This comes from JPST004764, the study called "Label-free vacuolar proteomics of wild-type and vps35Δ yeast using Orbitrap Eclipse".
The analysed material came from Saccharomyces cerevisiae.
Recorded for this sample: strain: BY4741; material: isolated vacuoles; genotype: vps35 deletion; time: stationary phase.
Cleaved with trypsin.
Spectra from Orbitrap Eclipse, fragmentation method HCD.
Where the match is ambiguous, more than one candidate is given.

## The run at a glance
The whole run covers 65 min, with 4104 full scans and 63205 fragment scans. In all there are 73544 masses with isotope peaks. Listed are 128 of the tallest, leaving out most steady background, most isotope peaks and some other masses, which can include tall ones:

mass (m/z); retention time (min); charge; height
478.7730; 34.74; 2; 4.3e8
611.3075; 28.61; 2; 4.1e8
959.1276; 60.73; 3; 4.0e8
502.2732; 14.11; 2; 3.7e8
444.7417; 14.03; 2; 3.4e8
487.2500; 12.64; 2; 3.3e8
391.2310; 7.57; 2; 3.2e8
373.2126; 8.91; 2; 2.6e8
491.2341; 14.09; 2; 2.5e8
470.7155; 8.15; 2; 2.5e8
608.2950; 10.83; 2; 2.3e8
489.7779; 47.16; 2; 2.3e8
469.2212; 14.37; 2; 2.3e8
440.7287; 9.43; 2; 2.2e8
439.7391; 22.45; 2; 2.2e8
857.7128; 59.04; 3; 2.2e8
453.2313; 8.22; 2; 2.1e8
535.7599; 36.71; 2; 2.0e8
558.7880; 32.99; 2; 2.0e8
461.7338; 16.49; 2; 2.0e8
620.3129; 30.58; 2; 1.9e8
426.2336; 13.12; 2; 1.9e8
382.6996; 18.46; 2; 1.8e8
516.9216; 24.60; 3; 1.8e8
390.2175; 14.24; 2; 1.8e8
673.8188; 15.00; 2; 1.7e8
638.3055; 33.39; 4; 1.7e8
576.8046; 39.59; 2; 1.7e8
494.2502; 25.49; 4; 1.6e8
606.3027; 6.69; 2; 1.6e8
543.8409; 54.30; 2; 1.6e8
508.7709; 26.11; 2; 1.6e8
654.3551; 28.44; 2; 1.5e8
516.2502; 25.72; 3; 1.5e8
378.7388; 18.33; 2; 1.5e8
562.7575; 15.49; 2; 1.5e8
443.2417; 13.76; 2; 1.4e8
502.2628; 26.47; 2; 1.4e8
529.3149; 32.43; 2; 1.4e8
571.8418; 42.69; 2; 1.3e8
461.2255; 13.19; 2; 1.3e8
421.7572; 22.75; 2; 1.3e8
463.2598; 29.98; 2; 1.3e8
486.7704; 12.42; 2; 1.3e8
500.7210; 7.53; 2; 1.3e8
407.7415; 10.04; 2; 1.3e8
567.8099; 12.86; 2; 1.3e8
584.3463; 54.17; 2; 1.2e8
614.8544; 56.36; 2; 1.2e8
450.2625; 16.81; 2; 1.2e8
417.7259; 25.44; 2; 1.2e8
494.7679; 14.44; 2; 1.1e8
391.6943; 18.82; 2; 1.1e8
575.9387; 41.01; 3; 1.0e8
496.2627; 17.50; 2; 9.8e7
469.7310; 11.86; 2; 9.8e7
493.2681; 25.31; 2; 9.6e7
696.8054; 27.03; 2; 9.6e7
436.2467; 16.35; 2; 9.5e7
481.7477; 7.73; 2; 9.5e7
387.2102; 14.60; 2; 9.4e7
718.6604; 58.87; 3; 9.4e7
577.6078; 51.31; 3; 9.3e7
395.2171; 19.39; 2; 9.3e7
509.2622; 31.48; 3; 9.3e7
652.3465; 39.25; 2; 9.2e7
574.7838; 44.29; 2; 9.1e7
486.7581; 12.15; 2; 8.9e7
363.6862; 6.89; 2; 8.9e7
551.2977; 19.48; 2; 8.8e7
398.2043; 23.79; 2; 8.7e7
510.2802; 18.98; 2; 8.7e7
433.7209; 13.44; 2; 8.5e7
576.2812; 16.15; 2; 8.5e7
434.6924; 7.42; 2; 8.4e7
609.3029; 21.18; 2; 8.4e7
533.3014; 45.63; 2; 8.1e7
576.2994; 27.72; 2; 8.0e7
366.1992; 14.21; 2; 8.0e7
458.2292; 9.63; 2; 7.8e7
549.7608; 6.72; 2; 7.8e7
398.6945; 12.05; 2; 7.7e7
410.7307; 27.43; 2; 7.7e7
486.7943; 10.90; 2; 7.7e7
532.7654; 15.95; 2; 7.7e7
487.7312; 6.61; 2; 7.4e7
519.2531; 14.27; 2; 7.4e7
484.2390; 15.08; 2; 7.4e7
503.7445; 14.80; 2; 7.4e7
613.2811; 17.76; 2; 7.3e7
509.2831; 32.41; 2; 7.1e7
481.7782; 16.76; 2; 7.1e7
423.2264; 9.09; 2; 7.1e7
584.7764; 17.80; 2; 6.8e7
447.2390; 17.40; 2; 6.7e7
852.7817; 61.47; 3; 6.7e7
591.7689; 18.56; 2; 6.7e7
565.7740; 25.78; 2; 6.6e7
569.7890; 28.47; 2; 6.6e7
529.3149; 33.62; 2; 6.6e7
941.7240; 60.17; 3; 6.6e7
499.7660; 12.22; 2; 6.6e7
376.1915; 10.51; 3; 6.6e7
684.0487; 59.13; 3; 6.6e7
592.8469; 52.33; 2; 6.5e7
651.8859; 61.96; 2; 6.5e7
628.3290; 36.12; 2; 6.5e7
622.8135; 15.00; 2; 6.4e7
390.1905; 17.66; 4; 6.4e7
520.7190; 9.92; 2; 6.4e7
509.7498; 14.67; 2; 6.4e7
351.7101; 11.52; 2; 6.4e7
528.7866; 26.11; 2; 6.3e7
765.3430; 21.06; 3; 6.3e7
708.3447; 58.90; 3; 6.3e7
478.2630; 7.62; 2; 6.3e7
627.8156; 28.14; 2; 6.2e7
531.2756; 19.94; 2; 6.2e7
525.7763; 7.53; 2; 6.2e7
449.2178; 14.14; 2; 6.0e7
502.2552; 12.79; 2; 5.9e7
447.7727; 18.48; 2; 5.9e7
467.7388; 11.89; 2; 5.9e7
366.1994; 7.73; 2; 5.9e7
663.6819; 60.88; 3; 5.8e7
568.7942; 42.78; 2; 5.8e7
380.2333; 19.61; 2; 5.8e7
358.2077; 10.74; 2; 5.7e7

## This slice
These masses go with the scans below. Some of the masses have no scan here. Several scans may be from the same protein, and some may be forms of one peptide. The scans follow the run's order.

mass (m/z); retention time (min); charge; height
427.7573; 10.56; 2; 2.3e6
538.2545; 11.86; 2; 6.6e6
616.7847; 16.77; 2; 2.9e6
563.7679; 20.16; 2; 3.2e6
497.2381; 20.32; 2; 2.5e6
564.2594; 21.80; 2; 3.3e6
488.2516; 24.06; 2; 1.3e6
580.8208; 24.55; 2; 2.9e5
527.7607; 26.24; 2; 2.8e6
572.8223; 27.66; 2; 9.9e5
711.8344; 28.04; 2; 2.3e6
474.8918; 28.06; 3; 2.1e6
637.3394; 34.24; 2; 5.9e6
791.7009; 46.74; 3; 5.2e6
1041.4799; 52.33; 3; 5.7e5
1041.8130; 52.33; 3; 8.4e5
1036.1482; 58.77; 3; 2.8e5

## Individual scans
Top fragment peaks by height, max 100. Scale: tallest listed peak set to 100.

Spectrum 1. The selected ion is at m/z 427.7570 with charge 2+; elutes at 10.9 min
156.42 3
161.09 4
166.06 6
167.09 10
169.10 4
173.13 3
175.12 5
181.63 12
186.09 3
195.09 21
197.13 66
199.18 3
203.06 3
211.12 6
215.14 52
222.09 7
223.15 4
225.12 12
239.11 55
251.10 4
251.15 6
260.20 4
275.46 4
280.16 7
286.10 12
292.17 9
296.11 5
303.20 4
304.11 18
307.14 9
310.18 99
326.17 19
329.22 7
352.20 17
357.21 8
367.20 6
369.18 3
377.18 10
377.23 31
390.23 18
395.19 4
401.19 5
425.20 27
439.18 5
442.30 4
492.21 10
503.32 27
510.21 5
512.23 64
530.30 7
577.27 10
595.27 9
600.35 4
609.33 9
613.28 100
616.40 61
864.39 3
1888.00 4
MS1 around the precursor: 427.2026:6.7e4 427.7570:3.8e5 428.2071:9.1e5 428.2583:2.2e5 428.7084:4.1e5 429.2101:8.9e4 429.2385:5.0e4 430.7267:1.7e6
Explained peaks: 303.20 is y3+ +GVK, 390.23 is y4+ +S, 503.32 is y5+ +L, 616.40 is y6+ +I, 377.23 is y7++ +H, 239.11 is b2+ +TH, 352.20 is b3+ +I, 609.33 is b6+ +LSG, 211.12 is a2+, 357.21 is internal LSGV
ID: THILSGVK - 0.99

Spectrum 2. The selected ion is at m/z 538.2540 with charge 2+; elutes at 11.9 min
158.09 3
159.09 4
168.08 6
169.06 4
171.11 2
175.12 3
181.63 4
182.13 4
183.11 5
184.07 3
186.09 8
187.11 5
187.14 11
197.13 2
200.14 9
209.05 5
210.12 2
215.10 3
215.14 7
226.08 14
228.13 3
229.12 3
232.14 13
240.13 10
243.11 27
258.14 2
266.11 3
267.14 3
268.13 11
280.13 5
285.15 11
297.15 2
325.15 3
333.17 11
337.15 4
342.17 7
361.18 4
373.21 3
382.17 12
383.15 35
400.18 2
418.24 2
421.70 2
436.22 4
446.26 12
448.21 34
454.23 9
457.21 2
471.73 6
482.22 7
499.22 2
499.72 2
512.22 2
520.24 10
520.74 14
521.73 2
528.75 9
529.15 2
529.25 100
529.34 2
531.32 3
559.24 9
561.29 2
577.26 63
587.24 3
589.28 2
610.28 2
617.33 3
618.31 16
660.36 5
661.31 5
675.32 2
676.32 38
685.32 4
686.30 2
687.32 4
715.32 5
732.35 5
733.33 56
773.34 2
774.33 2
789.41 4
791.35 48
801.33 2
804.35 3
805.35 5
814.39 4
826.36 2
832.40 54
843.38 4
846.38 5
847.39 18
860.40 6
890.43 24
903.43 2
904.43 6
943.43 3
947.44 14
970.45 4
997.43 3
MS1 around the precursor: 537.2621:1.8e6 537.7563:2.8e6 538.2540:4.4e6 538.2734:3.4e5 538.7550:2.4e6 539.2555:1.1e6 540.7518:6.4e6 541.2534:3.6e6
Explained peaks: 175.12 is y1+ +R, 232.14 is y2+ +G, 361.18 is y3+ +E, 448.21 is y4+ +S, 577.26 is y5+ +E, 676.32 is y6+ +V, 791.35 is y7+ +D, 947.44 is y9+ +GV, 186.09 is b2+ +QG, 285.15 is b3+ +V, 400.18 is b4+ +D, 715.32 is b7+ +VES, 559.24 is y5-H2O+, 280.13 is y5-H2O++, 773.34 is y7-H2O+, 774.33 is y7-NH3+, 168.08 is b2-H2O+, 169.06 is b2-NH3+, 267.14 is b3-H2O+, 268.13 is b3-NH3+, 382.17 is b4-H2O+, 383.15 is b4-NH3+, 482.22 is b5-NH3+, 610.28 is b6-H2O+, 826.36 is b8-H2O+, 158.09 is a2+, 687.32 is a7+, 529.25 is prec-H2O++, 187.11 is internal VD-CO, 215.10 is internal VD, 229.12 is internal VE
ID: QGVDVESEGR - 0.99

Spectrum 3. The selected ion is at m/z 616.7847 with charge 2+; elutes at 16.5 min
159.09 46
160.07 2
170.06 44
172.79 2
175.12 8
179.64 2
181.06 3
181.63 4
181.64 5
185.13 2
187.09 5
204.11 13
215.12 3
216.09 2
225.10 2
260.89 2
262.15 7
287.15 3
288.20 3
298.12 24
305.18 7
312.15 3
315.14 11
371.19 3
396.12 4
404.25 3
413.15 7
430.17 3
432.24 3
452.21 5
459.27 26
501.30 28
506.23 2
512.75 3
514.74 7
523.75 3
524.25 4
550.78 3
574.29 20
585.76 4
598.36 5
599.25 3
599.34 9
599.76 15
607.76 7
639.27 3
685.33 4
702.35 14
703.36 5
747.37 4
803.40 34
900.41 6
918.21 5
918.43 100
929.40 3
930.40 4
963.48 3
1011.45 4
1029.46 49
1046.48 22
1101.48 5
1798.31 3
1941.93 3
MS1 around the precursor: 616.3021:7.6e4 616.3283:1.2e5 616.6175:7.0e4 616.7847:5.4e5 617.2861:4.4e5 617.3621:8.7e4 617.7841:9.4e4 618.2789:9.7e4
Explained peaks: 175.12 is y1+ +R, 288.20 is y2+ +I, 459.27 is y4+ +GN, 574.29 is y5+ +N[Deamidated], 702.35 is y6+ +Q, 803.40 is y7+ +T, 918.43 is y8+ +D, 1046.48 is y9+ +Q, 523.75 is y9++, 315.14 is b2+ +WQ, 430.17 is b3+ +D, 685.33 is y6-NH3+, 900.41 is y8-H2O+, 1029.46 is y9-NH3+, 514.74 is y9-H2O++, 298.12 is b2-NH3+, 413.15 is b3-NH3+, 287.15 is a2+, 159.09 is W immonium, 524.25 is y9++ isotope
ID: WQDTQN[Deamidated]GNIR - 0.99

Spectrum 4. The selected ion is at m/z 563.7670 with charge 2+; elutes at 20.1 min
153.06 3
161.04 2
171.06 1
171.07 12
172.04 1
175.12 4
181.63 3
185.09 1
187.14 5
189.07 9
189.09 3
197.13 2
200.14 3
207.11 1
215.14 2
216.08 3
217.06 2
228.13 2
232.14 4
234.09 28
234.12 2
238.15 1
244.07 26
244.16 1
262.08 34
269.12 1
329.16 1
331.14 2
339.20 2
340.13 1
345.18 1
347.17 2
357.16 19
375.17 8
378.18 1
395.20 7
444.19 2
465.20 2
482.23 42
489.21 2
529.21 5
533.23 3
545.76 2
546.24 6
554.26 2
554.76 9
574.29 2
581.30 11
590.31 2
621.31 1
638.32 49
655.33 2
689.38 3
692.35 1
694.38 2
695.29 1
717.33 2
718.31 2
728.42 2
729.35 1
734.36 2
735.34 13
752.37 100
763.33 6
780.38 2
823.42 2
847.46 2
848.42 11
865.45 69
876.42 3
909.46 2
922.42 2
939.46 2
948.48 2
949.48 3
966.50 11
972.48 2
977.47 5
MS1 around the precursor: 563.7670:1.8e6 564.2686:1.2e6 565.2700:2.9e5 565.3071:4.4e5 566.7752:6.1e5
Explained peaks: 175.12 is y1+ +R, 232.14 is y2+ +G, 395.20 is y3+ +Y, 482.23 is y4+ +S, 581.30 is y5+ +V, 638.32 is y6+ +G, 752.37 is y7+ +N, 865.45 is y8+ +I, 966.50 is y9+ +T, 262.08 is b2+ +C[Carbamidomethyl]T, 375.17 is b3+ +I, 489.21 is b4+ +N, 378.18 is y3-NH3+, 465.20 is y4-NH3+, 734.36 is y7-H2O+, 735.34 is y7-NH3+, 848.42 is y8-NH3+, 948.48 is y9-H2O+, 949.48 is y9-NH3+, 244.07 is b2-H2O+, 357.16 is b3-H2O+, 529.21 is b5-NH3+, 234.09 is a2+, 347.17 is a3+, 554.76 is prec-H2O++, 187.14 is internal TI-CO, 197.13 is internal TI-H2O, 200.14 is internal IN-CO, 215.14 is internal TI, 228.13 is internal IN
ID: C[Carbamidomethyl]TINGVSYGR - 0.99

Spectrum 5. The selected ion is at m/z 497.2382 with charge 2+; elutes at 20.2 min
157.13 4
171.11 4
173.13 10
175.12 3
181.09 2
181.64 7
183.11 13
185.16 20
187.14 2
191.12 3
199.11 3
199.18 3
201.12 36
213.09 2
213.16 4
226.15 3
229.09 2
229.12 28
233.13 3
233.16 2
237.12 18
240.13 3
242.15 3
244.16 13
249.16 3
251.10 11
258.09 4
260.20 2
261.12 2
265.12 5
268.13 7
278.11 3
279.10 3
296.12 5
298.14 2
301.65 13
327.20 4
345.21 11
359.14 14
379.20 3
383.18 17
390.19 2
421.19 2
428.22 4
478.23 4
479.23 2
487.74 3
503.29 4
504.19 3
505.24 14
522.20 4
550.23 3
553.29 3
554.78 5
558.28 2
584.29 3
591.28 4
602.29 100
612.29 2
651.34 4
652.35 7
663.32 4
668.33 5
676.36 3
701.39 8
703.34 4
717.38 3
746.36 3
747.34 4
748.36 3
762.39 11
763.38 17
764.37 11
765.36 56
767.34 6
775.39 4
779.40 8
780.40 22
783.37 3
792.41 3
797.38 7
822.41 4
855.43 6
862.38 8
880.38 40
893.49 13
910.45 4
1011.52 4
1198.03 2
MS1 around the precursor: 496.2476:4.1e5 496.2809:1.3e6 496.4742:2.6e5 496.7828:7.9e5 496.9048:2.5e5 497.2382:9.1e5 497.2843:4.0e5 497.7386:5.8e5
Explained peaks: 244.16 is y2+ +PK, 345.21 is y3+ +T, 505.24 is y4+ +C[Carbamidomethyl], 602.29 is y5+ +P, 301.65 is y5++, 765.36 is y6+ +Y, 383.18 is y6++, 880.38 is y7+ +D, 229.12 is b2+ +LD, 226.15 is y2-H2O+, 327.20 is y3-H2O+, 584.29 is y5-H2O+, 747.34 is y6-H2O+, 862.38 is y7-H2O+, 201.12 is a2+, 171.11 is internal TP-CO, 181.09 is internal TP-H2O, 199.11 is internal TP, 233.13 is internal YP-CO, 251.10 is internal DY-CO, 258.09 is internal PC[Carbamidomethyl], 261.12 is internal YP, 279.10 is internal DY, 359.14 is internal PC[Carbamidomethyl]T, 522.20 is internal YPC[Carbamidomethyl]T
ID: LDYPC[Carbamidomethyl]TPK - 0.99

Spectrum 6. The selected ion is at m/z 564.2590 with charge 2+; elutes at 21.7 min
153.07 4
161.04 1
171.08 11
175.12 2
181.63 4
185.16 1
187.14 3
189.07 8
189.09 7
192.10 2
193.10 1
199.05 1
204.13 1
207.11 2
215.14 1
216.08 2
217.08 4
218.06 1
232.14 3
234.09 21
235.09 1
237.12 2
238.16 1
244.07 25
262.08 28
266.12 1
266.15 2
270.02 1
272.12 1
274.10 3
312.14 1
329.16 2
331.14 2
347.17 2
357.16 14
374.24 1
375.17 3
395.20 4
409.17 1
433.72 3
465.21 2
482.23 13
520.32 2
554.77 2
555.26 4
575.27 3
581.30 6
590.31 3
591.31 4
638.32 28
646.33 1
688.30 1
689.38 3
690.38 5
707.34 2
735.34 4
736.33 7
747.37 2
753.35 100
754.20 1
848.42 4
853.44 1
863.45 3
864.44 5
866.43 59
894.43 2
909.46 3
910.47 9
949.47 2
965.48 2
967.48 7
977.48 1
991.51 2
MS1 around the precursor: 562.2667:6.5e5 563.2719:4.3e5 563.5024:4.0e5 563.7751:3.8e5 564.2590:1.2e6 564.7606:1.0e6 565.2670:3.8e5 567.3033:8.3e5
Relative to scan 4, this peptide measures about 0.98 Da heavier. The peaks in common include that scan's b2+, b3+, y1+, y2+, y3+, y4+, y5+ and y6+. Moved by the same mass: that scan's y7+ to 753.35, y8+ to 866.43, y9+ to 967.48.
Explained peaks: 175.12 is y1+ +R, 232.14 is y2+ +G, 395.20 is y3+ +Y, 482.23 is y4+ +S, 581.30 is y5+ +V, 638.32 is y6+ +G, 753.35 is y7+ +N[Deamidated], 866.43 is y8+ +I, 433.72 is y8++, 967.48 is y9+ +T, 262.08 is b2+ +C[Carbamidomethyl]T, 375.17 is b3+ +I, 465.21 is y4-NH3+, 735.34 is y7-H2O+, 736.33 is y7-NH3+, 848.42 is y8-H2O+, 949.47 is y9-H2O+, 244.07 is b2-H2O+, 357.16 is b3-H2O+, 234.09 is a2+, 347.17 is a3+, 555.26 is prec-H2O++, 187.14 is internal TI-CO, 215.14 is internal TI, 272.12 is internal N[Deamidated]GV
ID: C[Carbamidomethyl]TIN[Deamidated]GVSYGR - 0.99

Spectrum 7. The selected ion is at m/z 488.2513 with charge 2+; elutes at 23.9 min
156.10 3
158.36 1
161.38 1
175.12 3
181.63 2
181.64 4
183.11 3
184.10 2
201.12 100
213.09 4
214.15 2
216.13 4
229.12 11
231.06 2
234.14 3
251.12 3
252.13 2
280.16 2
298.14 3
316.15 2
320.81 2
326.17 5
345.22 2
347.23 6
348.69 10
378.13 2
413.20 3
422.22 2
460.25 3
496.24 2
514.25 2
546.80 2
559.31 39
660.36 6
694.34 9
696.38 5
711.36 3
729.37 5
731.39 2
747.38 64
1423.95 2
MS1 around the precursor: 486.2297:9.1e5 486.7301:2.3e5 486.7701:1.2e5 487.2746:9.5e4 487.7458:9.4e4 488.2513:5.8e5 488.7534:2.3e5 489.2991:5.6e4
Explained peaks: 234.14 is y2+ +SK, 347.23 is y3+ +L, 559.31 is y5+ +PD, 280.16 is y5++, 660.36 is y6+ +T, 747.38 is y7+ +S, 229.12 is b2+ +DI, 316.15 is b3+ +S, 514.25 is b5+ +TP, 216.13 is y2-H2O+, 729.37 is y7-H2O+, 298.14 is b3-H2O+, 496.24 is b5-H2O+, 201.12 is a2+, 213.09 is internal PD, 326.17 is internal PDL, 413.20 is internal PDLS
ID: DISTPDLSK - 0.99

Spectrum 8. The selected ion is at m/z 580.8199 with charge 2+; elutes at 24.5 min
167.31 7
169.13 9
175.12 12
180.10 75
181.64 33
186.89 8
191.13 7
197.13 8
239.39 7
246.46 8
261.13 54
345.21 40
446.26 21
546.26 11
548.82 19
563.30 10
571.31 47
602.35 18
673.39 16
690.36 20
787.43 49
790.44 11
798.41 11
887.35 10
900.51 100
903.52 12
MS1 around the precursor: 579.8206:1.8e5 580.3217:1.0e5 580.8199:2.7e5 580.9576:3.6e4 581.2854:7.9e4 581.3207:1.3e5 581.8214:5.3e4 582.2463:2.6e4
Explained peaks: 345.21 is y3+ +PTK, 446.26 is y4+ +T, 602.35 is y6+ +GV, 673.39 is y7+ +A, 787.43 is y8+ +N, 900.51 is y9+ +I, 261.13 is b2+ +IM[Oxidation], 197.13 is b2-CH4SO+, 798.41 is b8-H2O+, 548.82 is prec-CH4SO++
ID: IM[Oxidation]INAGVTPTK - 0.99

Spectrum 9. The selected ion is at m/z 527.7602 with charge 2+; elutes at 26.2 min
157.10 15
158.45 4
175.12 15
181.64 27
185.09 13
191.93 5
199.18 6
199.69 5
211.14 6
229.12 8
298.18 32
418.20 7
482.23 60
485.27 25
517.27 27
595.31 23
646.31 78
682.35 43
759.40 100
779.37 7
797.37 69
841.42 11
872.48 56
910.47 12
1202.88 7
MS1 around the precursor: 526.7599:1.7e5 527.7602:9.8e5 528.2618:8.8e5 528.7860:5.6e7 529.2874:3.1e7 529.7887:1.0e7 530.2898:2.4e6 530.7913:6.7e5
Explained peaks: 175.12 is y1+ +R, 482.23 is y4+ +GSY, 595.31 is y5+ +I, 682.35 is y6+ +S, 797.37 is y7+ +D, 910.47 is y8+ +L, 779.37 is y7-H2O+
ID: GSLDSIGSYR - 0.99

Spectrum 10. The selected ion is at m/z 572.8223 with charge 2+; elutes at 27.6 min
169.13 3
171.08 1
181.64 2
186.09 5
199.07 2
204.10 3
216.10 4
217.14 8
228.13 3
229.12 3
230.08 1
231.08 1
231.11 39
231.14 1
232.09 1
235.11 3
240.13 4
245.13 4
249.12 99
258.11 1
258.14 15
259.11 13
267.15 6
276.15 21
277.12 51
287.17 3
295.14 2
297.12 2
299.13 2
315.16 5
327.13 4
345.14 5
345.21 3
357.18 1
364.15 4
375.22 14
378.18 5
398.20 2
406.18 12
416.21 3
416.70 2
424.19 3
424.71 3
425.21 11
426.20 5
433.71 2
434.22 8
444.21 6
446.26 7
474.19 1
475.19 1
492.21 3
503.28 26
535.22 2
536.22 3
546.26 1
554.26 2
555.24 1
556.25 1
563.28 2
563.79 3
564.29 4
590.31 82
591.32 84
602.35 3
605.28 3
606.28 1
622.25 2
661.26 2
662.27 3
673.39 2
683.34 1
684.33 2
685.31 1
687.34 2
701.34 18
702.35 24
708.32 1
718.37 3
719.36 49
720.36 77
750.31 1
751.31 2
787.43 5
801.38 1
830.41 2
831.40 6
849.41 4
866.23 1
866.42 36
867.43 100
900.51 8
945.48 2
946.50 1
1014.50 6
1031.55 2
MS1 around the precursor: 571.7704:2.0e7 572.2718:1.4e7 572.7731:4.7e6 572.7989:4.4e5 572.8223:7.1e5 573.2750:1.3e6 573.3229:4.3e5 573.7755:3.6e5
Relative to scan 8, this peptide measures about 16.00 Da lighter. Recurring here: scan 8's y3+, y4+, y6+, y7+, y8+ and y9+. Shifted by that mass: that scan's b2+ to 245.13.
Explained peaks: 345.21 is y3+ +PTK, 446.26 is y4+ +T, 602.35 is y6+ +GV, 673.39 is y7+ +A, 787.43 is y8+ +N, 900.51 is y9+ +I, 1031.55 is y10+ +M, 245.13 is b2+ +IM, 217.14 is a2+
ID: IMINAGVTPTK - 0.90

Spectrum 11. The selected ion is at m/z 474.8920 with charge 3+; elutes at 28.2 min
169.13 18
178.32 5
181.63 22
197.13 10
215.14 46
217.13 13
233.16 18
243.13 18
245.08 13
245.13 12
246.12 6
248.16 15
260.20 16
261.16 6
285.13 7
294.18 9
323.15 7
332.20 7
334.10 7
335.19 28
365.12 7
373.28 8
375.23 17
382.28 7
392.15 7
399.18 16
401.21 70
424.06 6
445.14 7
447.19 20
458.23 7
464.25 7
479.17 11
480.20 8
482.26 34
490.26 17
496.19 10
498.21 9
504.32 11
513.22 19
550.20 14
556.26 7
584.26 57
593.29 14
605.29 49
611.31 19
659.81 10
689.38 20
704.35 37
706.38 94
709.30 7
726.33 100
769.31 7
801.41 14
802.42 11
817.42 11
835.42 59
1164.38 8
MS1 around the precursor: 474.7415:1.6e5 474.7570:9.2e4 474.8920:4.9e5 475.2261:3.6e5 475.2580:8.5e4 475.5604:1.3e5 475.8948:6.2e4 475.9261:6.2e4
Explained peaks: 248.16 is y2+ +TK, 482.26 is y4+ +FS, 611.31 is y5+ +E, 726.33 is y6+ +D, 399.18 is b3+ +NFH, 513.22 is b4+ +N, 584.26 is b5+ +A, 464.25 is y4-H2O+, 593.29 is y5-H2O+, 709.30 is y6-NH3+, 496.19 is b4-NH3+, 556.26 is a5+, 323.15 is internal HNA, 392.15 is internal DEF
ID: NFHNAIDEFSTK - 0.99
Another precursor seems to contribute: IESDMLIK, 2+, precursor 474.76. Ions: 243.13 is b2+, 260.20 is y2+, 373.28 is y3+, 504.32 is y4+, 706.38 is y6+, 835.42 is y7+

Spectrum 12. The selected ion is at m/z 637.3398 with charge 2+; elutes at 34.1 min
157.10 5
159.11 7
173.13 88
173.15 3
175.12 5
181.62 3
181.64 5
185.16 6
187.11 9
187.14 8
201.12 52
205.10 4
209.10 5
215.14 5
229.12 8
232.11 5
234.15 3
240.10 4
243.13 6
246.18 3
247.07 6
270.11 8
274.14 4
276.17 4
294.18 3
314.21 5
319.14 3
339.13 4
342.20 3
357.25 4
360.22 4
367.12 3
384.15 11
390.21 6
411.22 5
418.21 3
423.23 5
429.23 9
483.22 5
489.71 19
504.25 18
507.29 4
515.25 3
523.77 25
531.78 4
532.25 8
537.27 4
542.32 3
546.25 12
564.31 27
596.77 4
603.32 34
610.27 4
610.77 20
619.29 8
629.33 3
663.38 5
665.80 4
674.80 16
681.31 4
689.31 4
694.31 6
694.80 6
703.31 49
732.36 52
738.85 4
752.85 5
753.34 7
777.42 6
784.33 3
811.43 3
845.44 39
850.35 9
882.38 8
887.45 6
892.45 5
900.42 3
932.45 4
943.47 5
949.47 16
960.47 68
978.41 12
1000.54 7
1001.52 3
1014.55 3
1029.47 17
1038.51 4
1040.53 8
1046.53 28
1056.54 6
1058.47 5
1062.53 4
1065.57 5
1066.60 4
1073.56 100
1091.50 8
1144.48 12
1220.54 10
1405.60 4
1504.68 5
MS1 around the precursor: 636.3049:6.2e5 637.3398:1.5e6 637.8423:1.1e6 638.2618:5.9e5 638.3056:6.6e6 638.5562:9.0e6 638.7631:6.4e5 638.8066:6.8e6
Explained peaks: 175.12 is y1+ +R, 276.17 is y2+ +T, 390.21 is y3+ +N, 504.25 is y4+ +N, 603.32 is y5+ +V, 732.36 is y6+ +E, 845.44 is y7+ +L, 423.23 is y7++, 960.47 is y8+ +D, 1073.56 is y9+ +L, 201.12 is b2+ +TV, 314.21 is b3+ +L, 429.23 is b4+ +D, 542.32 is b5+ +L, 1056.54 is y9-NH3+, 411.22 is b4-H2O+, 173.13 is a2+, 215.14 is internal LE-CO, 229.12 is internal LD, 243.13 is internal LE, 342.20 is internal LDL
ID: TVLDLEVNNTR - 0.99

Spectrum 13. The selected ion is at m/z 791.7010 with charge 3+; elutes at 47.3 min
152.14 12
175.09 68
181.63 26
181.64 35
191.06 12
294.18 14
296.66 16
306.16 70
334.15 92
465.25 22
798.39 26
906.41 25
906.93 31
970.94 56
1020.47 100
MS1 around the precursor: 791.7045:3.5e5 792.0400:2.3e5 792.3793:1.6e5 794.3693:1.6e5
Explained peaks: 294.18 is y2+ +FK, 465.25 is y4+ +GN, 798.39 is y14++, 906.41 is y16++ +SE, 970.94 is y17++ +E, 1020.47 is y18++ +V, 334.15 is b2+ +FW, 306.16 is a2+
ID: FWVESEGPHANLYSYQGNFK - 0.90

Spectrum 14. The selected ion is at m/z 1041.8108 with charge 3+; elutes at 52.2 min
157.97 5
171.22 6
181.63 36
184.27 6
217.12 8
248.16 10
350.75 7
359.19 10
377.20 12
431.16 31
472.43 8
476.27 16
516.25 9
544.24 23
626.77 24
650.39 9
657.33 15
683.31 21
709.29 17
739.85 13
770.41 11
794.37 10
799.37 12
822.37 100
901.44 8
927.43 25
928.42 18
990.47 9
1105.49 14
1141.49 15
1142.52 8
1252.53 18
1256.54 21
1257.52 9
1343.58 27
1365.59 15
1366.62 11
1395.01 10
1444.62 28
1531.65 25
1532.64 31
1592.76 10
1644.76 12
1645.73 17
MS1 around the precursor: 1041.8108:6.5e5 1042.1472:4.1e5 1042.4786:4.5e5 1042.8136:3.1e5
Explained peaks: 248.16 is y2+ +TK, 377.20 is y3+ +E, 476.27 is y4+ +V, 799.37 is y6+ +C[Carbamidomethyl]Y, 927.43 is y8+ +GA, 1256.54 is y11+ +DVD, 1343.58 is y12+ +S, 1444.62 is y13+ +T, 1531.65 is y14+ +S, 1644.76 is y15+ +L, 709.29 is b6+, 822.37 is b7+ +I, 990.47 is b9+ +PA, 1105.49 is b10+ +D, 1252.53 is b11+ +M[Oxidation], 626.77 is b11++, 1365.59 is b12+ +I, 683.31 is b12++, 739.85 is b13++ +L, 359.19 is y3-H2O+, 1142.52 is y21-NH3++, 544.24 is b10-H2O++, 794.37 is a7+, 431.16 is internal PADM[Oxidation], 657.33 is internal PADM[Oxidation]IL
ID: VHNNDEIPADM[Oxidation]ILLSTSDVDGAC[Carbamidomethyl]YVETK with an M+1 precursor - 0.99

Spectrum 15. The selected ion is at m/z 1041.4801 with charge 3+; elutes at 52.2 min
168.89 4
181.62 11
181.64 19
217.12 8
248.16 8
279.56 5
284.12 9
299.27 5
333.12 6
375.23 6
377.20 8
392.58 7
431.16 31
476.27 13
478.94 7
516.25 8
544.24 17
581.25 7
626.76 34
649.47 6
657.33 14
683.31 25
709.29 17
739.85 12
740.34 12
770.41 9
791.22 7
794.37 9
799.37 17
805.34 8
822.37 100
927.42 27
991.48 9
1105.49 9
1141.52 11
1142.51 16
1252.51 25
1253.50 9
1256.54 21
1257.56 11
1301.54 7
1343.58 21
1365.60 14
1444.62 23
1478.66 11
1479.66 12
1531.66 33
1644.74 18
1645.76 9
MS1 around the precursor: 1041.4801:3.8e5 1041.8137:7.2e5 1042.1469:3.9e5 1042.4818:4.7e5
Explained peaks: 248.16 is y2+ +TK, 377.20 is y3+ +E, 476.27 is y4+ +V, 799.37 is y6+ +C[Carbamidomethyl]Y, 927.42 is y8+ +GA, 1141.52 is y10+ +VD, 1256.54 is y11+ +D, 1343.58 is y12+ +S, 1444.62 is y13+ +T, 1531.66 is y14+ +S, 1644.74 is y15+ +L, 709.29 is b6+, 822.37 is b7+ +I, 1105.49 is b10+ +PAD, 1252.51 is b11+ +M[Oxidation], 626.76 is b11++, 1365.60 is b12+ +I, 683.31 is b12++, 739.85 is b13++ +L, 1142.51 is y21-NH3++, 805.34 is b7-NH3+, 544.24 is b10-H2O++, 1479.66 is b27-H2O++, 284.12 is internal PAD, 431.16 is internal PADM[Oxidation], 657.33 is internal PADM[Oxidation]IL
ID: VHNNDEIPADM[Oxidation]ILLSTSDVDGAC[Carbamidomethyl]YVETK - 0.99

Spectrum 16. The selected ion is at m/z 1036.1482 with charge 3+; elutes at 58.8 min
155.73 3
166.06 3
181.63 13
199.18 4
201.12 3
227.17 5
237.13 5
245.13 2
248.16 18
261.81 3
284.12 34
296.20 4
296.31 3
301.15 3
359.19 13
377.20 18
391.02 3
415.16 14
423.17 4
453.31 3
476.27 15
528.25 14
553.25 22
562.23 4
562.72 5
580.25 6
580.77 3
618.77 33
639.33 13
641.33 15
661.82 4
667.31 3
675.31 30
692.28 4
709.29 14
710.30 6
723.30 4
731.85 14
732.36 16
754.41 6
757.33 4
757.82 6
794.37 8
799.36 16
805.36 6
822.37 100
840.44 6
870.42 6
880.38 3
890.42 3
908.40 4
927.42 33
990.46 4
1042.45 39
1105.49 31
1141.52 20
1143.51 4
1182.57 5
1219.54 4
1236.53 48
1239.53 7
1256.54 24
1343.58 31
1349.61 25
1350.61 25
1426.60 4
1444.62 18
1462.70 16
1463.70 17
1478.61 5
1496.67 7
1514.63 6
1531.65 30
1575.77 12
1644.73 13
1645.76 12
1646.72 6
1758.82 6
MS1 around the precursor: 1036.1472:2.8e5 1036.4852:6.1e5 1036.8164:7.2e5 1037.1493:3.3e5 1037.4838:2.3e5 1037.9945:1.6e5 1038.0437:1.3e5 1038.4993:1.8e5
Against scan 15, the neutral mass is about 16.00 Da lighter. Shared peaks include scan 15's y6+, y8+, y10+, y11+, y12+, y13+, y14+ and y15+. Shifted by that mass, divided by the ion's charge: that scan's b11+ to 1236.53, b11++ to 618.77, b12+ to 1349.61, b12++ to 675.31, b13++ to 731.85.
Explained peaks: 248.16 is y2+ +TK, 377.20 is y3+ +E, 476.27 is y4+ +V, 639.33 is y5+ +Y, 799.36 is y6+ +C[Carbamidomethyl], 927.42 is y8+ +GA, 1042.45 is y9+ +D, 1141.52 is y10+ +V, 1256.54 is y11+ +D, 1343.58 is y12+ +S, 1444.62 is y13+ +T, 1531.65 is y14+ +S, 1644.73 is y15+ +L, 237.13 is b2+ +VH, 580.25 is b5+ +NND, 709.29 is b6+ +E, 822.37 is b7+ +I, 990.46 is b9+ +PA, 1105.49 is b10+ +D, 553.25 is b10++, 1236.53 is b11+ +M, 618.77 is b11++, 1349.61 is b12+ +I, 675.31 is b12++, 1462.70 is b13+ +L, 731.85 is b13++, 1575.77 is b14+ +L, 359.19 is y3-H2O+, 1239.53 is y11-NH3+, 1426.60 is y13-H2O+, 1514.63 is y14-NH3+, 757.33 is y14-H2O++, 757.82 is y14-NH3++, 805.36 is b7-NH3+, 794.37 is a7+, 199.18 is internal IL-CO, 201.12 is internal LS, 227.17 is internal IL, 245.13 is internal MI, 284.12 is internal PAD, 415.16 is internal PADM, 423.17 is internal C[Carbamidomethyl]YV, 528.25 is internal PADMI, 641.33 is internal PADMIL, 732.36 is b13++ isotope, 1350.61 is b12+ isotope, 1463.70 is b13+ isotope
ID: VHNNDEIPADMILLSTSDVDGAC[Carbamidomethyl]YVETK - 0.99

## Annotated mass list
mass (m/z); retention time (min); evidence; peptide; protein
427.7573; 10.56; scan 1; THILSGVK; DNF2
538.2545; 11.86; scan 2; QGVDVESEGR; DNF2
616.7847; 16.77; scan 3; WQDTQN[Deamidated]GNIR; DNF2
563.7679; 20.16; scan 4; C[Carbamidomethyl]TINGVSYGR; DNF2 (or a close relative)
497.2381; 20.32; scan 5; LDYPC[Carbamidomethyl]TPK; DNF2 (or a close relative)
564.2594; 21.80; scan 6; C[Carbamidomethyl]TIN[Deamidated]GVSYGR; DNF2 (or a close relative)
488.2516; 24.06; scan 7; DISTPDLSK; DNF2
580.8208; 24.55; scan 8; IM[Oxidation]INAGVTPTK; DNF2
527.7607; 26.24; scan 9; GSLDSIGSYR; DNF2
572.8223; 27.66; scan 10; IMINAGVTPTK; DNF2
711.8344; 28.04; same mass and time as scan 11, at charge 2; NFHNAIDEFSTK; DNF2
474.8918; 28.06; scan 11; NFHNAIDEFSTK; DNF2
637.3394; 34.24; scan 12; TVLDLEVNNTR; DNF2
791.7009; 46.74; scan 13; FWVESEGPHANLYSYQGNFK; DNF2
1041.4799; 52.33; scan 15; VHNNDEIPADM[Oxidation]ILLSTSDVDGAC[Carbamidomethyl]YVETK; DNF2
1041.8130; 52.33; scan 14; VHNNDEIPADM[Oxidation]ILLSTSDVDGAC[Carbamidomethyl]YVETK with an M+1 precursor; DNF2
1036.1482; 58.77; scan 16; VHNNDEIPADMILLSTSDVDGAC[Carbamidomethyl]YVETK; DNF2

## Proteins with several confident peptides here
- Scans 1, 2, 3, 4, 5, 6, 7, 8, 9, 10, 11, 12, 13, 14, 15 and 16: 12 peptides of Phospholipid-transporting ATPase DNF2 (DNF2, Q12675). These scans cover residues 67-75, 178-189, 304-322, 385-394, 454-481, 512-541, 576-586, 688-695, 727-736 and 749-758 of its 1612 residues. 2 of the peptides could also come from a close relative.